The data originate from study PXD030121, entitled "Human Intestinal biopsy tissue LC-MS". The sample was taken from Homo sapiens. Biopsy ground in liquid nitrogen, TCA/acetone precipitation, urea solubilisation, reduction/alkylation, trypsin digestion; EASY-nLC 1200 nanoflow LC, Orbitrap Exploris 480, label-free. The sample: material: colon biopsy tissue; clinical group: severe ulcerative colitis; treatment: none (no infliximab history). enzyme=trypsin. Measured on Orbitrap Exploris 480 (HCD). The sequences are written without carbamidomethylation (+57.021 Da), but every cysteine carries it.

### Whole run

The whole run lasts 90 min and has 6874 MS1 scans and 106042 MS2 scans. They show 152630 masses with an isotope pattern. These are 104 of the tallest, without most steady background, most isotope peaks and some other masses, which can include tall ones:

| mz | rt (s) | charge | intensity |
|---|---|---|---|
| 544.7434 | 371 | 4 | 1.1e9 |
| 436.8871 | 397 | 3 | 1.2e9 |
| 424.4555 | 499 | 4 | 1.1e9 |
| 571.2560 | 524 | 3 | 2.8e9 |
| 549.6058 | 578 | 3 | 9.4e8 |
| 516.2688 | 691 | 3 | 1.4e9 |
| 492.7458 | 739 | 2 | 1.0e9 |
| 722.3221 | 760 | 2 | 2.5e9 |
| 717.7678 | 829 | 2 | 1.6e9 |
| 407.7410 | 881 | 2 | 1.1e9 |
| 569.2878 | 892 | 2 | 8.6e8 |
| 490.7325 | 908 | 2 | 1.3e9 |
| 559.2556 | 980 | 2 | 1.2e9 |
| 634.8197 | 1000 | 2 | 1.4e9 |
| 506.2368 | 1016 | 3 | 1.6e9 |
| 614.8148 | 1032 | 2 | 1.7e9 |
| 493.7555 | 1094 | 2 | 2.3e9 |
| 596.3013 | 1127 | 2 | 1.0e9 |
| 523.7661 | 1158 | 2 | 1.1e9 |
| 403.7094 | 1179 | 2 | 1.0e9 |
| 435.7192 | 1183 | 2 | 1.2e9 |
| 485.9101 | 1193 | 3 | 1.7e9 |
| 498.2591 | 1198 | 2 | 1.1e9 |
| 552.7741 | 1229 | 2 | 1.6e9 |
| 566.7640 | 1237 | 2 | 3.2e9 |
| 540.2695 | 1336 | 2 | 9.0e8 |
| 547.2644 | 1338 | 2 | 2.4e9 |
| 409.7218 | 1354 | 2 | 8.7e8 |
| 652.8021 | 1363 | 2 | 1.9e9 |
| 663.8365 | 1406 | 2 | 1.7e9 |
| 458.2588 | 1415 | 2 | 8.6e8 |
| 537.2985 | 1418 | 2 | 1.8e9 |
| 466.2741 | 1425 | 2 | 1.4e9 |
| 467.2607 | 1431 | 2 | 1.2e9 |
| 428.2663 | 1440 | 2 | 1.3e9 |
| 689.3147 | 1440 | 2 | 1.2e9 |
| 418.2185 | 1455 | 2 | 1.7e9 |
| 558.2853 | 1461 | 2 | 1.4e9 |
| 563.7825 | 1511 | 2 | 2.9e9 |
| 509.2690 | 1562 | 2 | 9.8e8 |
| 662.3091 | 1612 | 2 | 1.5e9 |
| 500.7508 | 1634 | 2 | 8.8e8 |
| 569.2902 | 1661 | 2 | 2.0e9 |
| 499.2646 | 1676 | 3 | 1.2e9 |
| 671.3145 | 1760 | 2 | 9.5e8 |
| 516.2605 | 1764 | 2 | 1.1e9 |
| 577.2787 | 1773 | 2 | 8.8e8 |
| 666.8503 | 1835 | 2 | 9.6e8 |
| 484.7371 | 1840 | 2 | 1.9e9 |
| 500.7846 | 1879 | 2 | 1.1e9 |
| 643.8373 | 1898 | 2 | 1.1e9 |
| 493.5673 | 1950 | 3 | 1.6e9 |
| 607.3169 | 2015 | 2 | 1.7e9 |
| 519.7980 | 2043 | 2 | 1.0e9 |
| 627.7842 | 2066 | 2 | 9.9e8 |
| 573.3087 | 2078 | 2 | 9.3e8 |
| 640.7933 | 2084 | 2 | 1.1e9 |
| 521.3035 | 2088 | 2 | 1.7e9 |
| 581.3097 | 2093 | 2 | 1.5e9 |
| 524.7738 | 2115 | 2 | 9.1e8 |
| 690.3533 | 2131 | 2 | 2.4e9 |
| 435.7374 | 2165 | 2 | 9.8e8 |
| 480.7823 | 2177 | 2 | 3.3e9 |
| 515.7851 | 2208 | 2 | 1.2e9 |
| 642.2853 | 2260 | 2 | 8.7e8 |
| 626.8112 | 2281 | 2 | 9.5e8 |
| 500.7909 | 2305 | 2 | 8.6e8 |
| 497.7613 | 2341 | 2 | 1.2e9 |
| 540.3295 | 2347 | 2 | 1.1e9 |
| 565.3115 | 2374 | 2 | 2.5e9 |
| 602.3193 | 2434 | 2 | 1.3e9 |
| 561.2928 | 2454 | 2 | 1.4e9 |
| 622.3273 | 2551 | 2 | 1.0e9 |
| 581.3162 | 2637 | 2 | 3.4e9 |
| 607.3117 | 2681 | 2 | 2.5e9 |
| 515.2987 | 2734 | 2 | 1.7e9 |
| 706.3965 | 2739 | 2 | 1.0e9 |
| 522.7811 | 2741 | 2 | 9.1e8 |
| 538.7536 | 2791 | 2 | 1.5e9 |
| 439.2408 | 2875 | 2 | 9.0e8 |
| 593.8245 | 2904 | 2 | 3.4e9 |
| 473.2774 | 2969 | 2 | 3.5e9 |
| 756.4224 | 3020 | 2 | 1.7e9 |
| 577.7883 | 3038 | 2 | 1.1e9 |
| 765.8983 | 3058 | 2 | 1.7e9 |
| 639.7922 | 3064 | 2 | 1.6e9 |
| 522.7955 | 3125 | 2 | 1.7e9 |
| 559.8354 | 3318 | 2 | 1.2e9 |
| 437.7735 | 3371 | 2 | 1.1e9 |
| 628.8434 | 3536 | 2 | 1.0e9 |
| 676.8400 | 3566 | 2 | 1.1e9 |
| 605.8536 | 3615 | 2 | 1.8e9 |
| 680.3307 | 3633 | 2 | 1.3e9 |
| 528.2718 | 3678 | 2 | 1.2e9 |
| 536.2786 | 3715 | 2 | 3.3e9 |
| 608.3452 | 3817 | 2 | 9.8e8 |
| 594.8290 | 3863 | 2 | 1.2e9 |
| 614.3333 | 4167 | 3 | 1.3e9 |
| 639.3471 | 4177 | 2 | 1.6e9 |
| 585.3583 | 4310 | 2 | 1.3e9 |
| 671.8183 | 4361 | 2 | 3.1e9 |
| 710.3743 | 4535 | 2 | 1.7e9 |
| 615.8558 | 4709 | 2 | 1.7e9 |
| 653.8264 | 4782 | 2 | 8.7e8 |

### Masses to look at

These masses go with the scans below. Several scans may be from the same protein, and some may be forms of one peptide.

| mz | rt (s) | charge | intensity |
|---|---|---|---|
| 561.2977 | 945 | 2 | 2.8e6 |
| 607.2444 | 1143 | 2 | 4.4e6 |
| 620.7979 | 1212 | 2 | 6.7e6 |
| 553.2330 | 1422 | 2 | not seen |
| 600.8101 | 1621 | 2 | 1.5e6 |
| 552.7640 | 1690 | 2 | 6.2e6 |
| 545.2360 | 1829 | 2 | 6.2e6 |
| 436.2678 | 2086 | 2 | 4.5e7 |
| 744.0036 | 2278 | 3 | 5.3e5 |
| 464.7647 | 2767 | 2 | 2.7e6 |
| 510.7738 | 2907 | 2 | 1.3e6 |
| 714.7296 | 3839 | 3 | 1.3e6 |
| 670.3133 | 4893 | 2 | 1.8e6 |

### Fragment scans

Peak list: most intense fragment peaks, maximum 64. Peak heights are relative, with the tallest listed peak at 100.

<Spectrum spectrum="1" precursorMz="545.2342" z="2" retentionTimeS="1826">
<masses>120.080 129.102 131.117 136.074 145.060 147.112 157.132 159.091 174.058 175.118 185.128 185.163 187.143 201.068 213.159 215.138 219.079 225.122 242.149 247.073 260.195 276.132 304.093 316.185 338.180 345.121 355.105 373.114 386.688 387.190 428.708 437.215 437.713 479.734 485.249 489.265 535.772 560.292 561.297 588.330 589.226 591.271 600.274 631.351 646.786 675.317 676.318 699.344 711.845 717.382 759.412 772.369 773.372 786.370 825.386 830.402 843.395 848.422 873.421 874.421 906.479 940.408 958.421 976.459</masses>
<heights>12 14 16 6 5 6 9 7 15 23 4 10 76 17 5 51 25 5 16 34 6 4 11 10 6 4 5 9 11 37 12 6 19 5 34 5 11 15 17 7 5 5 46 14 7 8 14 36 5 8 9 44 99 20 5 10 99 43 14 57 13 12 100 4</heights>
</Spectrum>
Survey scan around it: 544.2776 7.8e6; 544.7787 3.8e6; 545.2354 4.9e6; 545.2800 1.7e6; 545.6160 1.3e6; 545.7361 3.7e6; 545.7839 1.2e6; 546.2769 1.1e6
Peptide candidates:
  MDGSVDFYR | 99%
From: Ficolin-1 (FCN1, O00602)
Peak labels: 120.080 imm(F); 136.074 imm(Y); 175.118 y1; 219.079 a2; 247.073 b2; 304.093 b3; 338.180 y2; 373.114 b4-18; 485.249 y3; 600.274 y4; 699.344 y5; 786.370 y6; 825.386 y7-18; 843.395 y7; 940.408 y8-18; 958.421 y8
Likely interfering peptide: TLTPDQWAR [z=2] - 215.138 b2; 316.185 b3; 560.292 y4; 675.317 y5; 772.369 y6; 873.421 y7

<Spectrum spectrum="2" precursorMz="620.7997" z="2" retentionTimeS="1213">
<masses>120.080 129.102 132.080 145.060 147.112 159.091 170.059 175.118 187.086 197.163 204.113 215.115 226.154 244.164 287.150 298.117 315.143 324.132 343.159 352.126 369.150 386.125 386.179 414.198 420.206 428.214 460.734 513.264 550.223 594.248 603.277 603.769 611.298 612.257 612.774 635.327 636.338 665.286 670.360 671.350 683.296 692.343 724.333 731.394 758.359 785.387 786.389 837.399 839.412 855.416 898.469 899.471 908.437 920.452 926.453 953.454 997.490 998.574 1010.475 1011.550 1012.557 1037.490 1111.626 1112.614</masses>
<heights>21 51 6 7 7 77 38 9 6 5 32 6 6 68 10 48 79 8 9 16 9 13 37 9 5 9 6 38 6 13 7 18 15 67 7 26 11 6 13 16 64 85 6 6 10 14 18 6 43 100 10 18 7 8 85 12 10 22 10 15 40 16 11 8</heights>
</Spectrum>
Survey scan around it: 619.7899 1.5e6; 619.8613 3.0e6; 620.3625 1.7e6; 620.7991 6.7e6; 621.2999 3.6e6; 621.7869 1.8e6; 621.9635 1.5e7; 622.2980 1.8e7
Peptide candidates:
  WQAPSGTPGDPK | 99%
From: Stabilin-1 (STAB1, Q9NY15)
Peak labels: 129.102 y1-18; 145.060 int(SG); 147.112 y1; 159.091 imm(W); 226.154 y2-18; 244.164 y2; 287.150 a2; 298.117 b2-17; 315.143 b2; 343.159 int(PSGT); 369.150 b3-17; 386.179 b3; 428.214 y9^2+; 513.264 y5; 758.359 y8; 837.399 y9-18; 855.416 y9; 908.437 y10-18; 926.453 y10; 1037.490 y11-17

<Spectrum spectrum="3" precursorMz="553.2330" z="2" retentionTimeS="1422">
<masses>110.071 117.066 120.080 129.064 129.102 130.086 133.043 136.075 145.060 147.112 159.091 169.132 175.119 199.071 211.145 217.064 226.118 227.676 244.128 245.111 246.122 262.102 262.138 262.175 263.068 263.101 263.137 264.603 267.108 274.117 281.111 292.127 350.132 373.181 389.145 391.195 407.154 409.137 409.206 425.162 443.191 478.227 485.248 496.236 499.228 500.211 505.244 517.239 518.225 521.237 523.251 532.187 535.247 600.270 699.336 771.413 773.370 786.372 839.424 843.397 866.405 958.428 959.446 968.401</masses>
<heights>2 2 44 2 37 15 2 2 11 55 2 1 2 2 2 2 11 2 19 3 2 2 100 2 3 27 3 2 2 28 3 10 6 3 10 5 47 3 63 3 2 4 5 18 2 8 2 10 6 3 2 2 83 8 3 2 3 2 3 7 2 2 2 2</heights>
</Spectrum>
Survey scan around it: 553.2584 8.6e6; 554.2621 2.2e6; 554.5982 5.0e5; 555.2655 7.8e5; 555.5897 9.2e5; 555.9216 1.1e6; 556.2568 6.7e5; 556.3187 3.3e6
Relative to scan 1, this peptide measures about 16.00 Da heavier. The peaks in common include that scan's y1, y3, y4, y5, y6, y7 and y8. Shifted by that mass: scan 1's b2 to 263.068.
Peptide candidates:
  M[Oxidation]DGSVDFYR | 90%
From: Ficolin-1 (FCN1, O00602)
Peak labels: 120.080 imm(F); 136.075 imm(Y); 175.119 y1; 199.071 b2-64; 263.068 b2; 292.127 y4-17^2+; 485.248 y3; 600.270 y4; 699.336 y5; 786.372 y6; 843.397 y7; 958.428 y8

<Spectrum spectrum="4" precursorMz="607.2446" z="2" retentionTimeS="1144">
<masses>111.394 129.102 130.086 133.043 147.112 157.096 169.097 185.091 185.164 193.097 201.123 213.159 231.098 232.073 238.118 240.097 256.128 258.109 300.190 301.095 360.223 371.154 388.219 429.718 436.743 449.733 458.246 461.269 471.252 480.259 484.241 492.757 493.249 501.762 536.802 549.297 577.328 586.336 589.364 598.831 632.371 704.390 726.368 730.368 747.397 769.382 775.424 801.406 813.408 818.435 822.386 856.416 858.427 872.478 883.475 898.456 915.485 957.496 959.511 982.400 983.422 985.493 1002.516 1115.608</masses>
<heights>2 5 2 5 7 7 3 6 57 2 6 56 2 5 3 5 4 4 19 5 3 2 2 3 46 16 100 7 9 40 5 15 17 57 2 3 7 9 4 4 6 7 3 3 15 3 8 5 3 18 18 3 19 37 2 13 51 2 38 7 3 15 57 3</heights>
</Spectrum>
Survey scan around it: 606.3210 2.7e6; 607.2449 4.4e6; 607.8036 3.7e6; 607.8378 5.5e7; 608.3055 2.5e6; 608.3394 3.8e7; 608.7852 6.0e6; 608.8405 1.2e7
Peptide candidates:
  ACCPGYWGSR | 60%
From: Stabilin-1 (STAB1, Q9NY15), if the peptide is right
Peak labels: 133.043 imm(C(cam)); 232.073 b2; 822.386 y7

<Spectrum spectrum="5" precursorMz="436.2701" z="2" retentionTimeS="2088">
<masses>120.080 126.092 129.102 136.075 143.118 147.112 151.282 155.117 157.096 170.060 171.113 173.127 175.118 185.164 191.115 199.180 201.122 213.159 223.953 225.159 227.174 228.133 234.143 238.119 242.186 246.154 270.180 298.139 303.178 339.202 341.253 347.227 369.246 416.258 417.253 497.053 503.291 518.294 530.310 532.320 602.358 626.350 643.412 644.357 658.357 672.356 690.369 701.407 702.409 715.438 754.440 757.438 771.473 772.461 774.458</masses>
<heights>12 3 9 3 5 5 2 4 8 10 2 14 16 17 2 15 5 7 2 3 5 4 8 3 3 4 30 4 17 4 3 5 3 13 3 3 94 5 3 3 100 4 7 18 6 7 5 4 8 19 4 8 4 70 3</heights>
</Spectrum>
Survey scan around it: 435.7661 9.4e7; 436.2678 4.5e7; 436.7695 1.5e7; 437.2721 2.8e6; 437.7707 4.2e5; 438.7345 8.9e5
Peptide candidates:
  VGIVSLGAR | 99%
From: Stabilin-1 (STAB1, Q9NY15)
Peak labels: 129.102 a2; 143.118 int(GI-28); 157.096 b2; 171.113 int(GI); 173.127 int(SL-28); 175.118 y1; 185.164 int(IV-28); 201.122 int(SL); 213.159 int(IV); 242.186 a3; 246.154 y2; 270.180 b3; 303.178 y3; 341.253 a4; 369.246 b4; 416.258 y4; 503.291 y5; 602.358 y6; 715.438 y7; 772.461 y8

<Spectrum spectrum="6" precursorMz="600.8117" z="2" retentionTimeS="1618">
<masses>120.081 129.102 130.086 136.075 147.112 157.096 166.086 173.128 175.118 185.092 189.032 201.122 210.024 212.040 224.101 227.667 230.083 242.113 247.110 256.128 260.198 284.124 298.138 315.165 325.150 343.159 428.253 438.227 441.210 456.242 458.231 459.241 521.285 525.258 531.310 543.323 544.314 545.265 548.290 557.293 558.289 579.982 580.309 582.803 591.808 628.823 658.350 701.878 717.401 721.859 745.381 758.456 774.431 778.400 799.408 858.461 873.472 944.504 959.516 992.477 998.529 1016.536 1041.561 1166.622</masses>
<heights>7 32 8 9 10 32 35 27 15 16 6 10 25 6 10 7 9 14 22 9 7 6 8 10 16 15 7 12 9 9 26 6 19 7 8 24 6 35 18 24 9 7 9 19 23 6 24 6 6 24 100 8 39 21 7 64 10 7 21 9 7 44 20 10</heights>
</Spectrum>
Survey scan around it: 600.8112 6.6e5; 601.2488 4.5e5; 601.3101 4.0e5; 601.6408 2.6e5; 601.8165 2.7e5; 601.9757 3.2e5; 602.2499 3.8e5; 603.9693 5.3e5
Peptide candidates:
  SPGTLSLSPGER | 99%
From: Immunoglobulin kappa variable 3-20 (IGKV3-20, P01619)
Peak labels: 157.096 a2; 173.128 int(LS-28); 175.118 y1; 185.092 b2; 201.122 int(LS); 224.101 b3-18; 242.113 b3; 256.128 int(PGT); 284.124 int(PGE); 315.165 a4; 325.150 b4-18; 343.159 b4; 438.227 b5-18; 441.210 y4-17; 456.242 b5; 458.231 y4; 525.258 b6-18; 545.265 y5; 548.290 y11-18^2+; 557.293 y11^2+; 591.808 p-18^2+; 658.350 y6; 745.381 y7; 858.461 y8; 959.516 y9; 998.529 y10-18; 1016.536 y10

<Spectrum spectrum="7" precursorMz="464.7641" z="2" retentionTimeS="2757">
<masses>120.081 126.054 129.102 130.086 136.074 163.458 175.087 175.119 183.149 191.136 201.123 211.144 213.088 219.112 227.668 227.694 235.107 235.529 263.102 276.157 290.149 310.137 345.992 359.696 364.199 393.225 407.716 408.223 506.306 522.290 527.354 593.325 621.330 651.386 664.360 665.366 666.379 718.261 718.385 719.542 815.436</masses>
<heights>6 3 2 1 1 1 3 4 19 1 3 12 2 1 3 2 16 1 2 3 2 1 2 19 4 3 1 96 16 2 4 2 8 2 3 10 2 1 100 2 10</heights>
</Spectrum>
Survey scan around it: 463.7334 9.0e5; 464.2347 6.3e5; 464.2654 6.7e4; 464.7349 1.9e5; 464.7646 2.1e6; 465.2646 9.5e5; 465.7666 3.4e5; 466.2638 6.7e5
Peptide candidates:
  IPPDLFAR | 99%
From: Transcription elongation factor A protein 1 (TCEA1, P23193)
Peak labels: 120.081 imm(F); 175.119 y1; 183.149 a2; 211.144 b2; 213.088 int(PD); 219.112 int(FA); 310.137 int(PPD); 359.696 y6^2+; 393.225 y3; 408.223 y7^2+; 506.306 y4; 621.330 y5; 665.366 b6-18; 718.385 y6; 815.436 y7

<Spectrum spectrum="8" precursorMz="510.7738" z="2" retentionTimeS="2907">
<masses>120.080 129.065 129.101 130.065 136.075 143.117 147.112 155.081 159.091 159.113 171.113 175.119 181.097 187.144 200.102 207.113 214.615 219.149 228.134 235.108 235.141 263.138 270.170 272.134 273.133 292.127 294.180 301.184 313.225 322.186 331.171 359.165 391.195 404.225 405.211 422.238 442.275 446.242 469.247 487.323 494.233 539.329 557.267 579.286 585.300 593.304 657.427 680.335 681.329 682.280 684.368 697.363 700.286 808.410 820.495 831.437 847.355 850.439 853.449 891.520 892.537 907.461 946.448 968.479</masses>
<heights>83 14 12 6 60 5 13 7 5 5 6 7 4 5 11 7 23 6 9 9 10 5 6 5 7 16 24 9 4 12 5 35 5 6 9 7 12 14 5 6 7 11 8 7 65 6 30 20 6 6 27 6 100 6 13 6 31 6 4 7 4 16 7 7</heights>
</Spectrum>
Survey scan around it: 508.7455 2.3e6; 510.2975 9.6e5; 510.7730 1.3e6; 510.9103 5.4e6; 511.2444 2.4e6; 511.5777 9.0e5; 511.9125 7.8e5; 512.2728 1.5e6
Peptide candidates:
  LGGLSVGDFR | 99%
From: Transmembrane protein 54 (TMEM54, Q969K7)
Peak labels: 120.080 imm(F); 143.117 a2; 171.113 b2; 175.119 y1; 228.134 b3; 322.186 y2; 494.233 y4; 593.304 y5; 680.335 y6; 850.439 y8; 907.461 y9

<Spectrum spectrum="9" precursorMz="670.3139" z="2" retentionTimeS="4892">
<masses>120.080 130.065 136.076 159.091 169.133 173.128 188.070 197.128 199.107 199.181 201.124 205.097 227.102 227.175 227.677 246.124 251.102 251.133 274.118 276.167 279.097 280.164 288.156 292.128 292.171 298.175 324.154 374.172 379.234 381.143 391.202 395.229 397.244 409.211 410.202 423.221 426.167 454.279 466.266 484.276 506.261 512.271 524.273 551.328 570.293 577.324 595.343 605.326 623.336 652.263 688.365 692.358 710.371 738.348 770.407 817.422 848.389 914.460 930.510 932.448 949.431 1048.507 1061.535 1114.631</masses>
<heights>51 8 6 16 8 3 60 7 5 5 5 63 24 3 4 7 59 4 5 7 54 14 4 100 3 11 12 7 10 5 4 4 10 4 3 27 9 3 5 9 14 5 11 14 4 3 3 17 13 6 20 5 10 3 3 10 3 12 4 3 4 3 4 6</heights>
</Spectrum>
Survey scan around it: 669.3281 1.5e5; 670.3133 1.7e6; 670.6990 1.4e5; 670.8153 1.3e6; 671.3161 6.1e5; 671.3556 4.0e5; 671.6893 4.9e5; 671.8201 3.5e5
Peptide candidates:
  ELKMWCTVSW | 90%
From: Enhancer of mRNA-decapping protein 4 (EDC4, Q6P2E9)
Peak labels: 159.091 imm(W); 205.097 y1; 274.118 y2-18; 288.156 int(TVS); 292.128 y2; 391.202 y3; 652.263 y5; 848.389 b6; 949.431 b7; 1048.507 b8

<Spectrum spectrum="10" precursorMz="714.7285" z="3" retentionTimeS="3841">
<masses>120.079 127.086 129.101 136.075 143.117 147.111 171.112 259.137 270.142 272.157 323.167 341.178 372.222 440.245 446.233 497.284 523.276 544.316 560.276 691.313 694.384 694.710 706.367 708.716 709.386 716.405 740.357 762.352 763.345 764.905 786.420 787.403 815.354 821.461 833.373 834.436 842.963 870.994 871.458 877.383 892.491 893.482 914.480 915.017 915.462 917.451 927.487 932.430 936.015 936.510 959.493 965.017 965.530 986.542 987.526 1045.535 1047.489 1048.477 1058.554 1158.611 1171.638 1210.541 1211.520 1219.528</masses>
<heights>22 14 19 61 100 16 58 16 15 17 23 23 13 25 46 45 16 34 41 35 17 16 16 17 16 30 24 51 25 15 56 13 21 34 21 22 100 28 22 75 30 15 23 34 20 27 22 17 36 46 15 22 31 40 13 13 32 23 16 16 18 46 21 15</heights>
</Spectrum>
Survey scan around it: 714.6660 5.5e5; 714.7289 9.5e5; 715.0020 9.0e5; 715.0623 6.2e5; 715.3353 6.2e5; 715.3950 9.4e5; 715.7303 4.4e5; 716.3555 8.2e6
Peptide candidates:
  GLTSVINQK[Carbamyl]LKDDEVAQLK | 35%
From: L-lactate dehydrogenase B chain (LDHB, P07195), if the peptide is right
Peak labels: 129.101 y1-18; 143.117 a2; 147.111 y1; 171.112 b2; 272.157 b3; 341.178 b4-18; 440.245 b5-18; 523.276 y9^2+; 708.716 p-18^3+; 786.420 y13^2+; 834.436 y14-17^2+; 842.963 y14^2+; 892.491 y15^2+; 917.451 y8; 927.487 y16-17^2+; 936.015 y16^2+; 936.510 y16^2+ isotope; 986.542 y17^2+; 1045.535 y9; 1158.611 y10

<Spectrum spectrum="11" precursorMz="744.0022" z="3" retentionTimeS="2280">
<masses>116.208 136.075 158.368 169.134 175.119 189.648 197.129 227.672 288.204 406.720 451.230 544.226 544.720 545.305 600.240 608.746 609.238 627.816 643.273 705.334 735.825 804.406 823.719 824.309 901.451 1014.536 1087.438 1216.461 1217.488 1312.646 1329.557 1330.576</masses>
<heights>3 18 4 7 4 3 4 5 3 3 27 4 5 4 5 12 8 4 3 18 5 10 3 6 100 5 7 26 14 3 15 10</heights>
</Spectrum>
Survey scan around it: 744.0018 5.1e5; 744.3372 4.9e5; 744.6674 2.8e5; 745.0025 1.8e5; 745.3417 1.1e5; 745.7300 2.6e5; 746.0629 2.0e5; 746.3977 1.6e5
Peptide candidates:
  AGYTGPHCDQELPVCQELR | 90%
From: Stabilin-1 (STAB1, Q9NY15)
Peak labels: 136.075 imm(Y); 169.134 int(PV-28); 175.119 y1; 197.129 int(PV); 288.204 y2; 451.230 y7^2+; 544.226 b10^2+; 545.305 y4; 608.746 b11^2+; 627.816 y10-17^2+; 705.334 y5; 804.406 y6; 901.451 y7; 1014.536 y8; 1087.438 b10; 1216.461 b11; 1329.557 b12

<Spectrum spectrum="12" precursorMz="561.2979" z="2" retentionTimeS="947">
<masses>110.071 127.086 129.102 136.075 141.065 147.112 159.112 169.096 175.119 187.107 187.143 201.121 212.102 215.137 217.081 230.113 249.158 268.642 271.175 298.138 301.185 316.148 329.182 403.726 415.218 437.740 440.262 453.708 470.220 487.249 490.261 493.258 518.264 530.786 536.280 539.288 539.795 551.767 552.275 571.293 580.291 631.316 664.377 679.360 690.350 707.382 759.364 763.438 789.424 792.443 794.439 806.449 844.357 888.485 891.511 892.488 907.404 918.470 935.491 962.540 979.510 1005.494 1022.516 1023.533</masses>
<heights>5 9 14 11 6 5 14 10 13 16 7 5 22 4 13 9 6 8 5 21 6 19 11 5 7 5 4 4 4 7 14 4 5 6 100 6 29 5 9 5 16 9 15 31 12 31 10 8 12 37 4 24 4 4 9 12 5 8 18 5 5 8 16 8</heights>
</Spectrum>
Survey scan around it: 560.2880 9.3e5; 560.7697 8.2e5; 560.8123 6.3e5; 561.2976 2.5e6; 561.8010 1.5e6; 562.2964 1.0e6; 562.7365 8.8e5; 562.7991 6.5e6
Peptide candidates:
  VSEVK[Carbamyl]PTYR | 90%
From: Transcriptional activator protein Pur-alpha (PURA, Q00577)
Peak labels: 136.075 imm(Y); 159.112 a2; 169.096 b2-18; 175.119 y1; 187.107 b2; 217.081 int(SE); 268.642 y4^2+; 271.175 int(VK[Carbamyl]); 298.138 b3-18; 316.148 b3; 403.726 y6^2+; 415.218 b4; 487.249 int(SEVK[Carbamyl]); 518.264 y4-18; 536.280 y4; 690.350 y5-17; 707.382 y5; 789.424 y6-17; 806.449 y6; 918.470 y7-17; 935.491 y7; 1005.494 y8-17; 1022.516 y8

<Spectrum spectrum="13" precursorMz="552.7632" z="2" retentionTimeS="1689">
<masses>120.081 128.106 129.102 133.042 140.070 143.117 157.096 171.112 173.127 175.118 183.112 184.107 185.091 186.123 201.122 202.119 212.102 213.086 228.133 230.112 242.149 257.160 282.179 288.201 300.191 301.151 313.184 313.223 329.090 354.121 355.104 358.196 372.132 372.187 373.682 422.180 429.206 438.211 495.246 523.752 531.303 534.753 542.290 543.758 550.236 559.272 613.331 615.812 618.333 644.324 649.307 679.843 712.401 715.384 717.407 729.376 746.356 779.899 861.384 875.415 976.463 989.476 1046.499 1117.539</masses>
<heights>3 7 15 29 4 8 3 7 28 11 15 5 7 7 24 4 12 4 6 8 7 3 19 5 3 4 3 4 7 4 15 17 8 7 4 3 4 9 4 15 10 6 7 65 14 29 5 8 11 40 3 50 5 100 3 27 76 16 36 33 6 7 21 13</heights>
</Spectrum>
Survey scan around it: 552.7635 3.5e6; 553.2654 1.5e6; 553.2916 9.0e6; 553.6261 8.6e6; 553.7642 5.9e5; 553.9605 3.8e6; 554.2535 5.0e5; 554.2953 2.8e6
Peptide candidates:
  QTCPSGWLR | 99%
From: Stabilin-1 (STAB1, Q9NY15)
Peak labels: 133.042 imm(C(cam)); 175.118 y1; 202.119 a2; 212.102 b2-18; 213.086 b2-17; 230.112 b2; 288.201 y2; 358.196 y6^2+; 372.132 b3-18; 429.206 y7-18^2+; 438.211 y7^2+; 531.303 y4; 543.758 p-18^2+; 618.333 y5; 715.384 y6; 875.415 y7; 976.463 y8
Likely interfering peptide: VTVAGLAGKDPVQCSR [z=3] - 201.122 b2; 300.191 b3; 422.180 y3; 550.236 y4; 649.307 y5; 746.356 y6; 861.384 y7; 989.476 y8; 1046.499 y9; 1117.539 y10

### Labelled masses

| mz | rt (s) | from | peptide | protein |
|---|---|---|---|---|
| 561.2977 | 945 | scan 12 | VSEVK[Carbamyl]PTYR | PURA |
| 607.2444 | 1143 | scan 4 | ACCPGYWGSR (uncertain) | STAB1, if the peptide is right |
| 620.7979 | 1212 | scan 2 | WQAPSGTPGDPK | STAB1 |
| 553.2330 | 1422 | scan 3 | M[Oxidation]DGSVDFYR | FCN1 |
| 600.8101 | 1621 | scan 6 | SPGTLSLSPGER | IGKV3-20 |
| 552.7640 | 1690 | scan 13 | QTCPSGWLR | STAB1 |
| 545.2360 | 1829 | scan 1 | MDGSVDFYR | FCN1 |
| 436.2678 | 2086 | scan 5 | VGIVSLGAR | STAB1 |
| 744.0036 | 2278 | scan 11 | AGYTGPHCDQELPVCQELR | STAB1 |
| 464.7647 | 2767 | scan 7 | IPPDLFAR | TCEA1 |
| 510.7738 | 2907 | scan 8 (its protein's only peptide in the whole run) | LGGLSVGDFR | TMEM54 (rests on one peptide) |
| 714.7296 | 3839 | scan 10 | GLTSVINQK[Carbamyl]LKDDEVAQLK (only a guess) | LDHB, if the peptide is right |
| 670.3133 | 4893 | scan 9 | ELKMWCTVSW | EDC4 |

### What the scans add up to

- Scans 2, 5, 11 and 13: 4 peptides of Stabilin-1 (STAB1, Q9NY15). These scans cover residues 53-61, 185-203, 495-506 and 2280-2288 of its 2570 residues. Scan 4 may belong here too.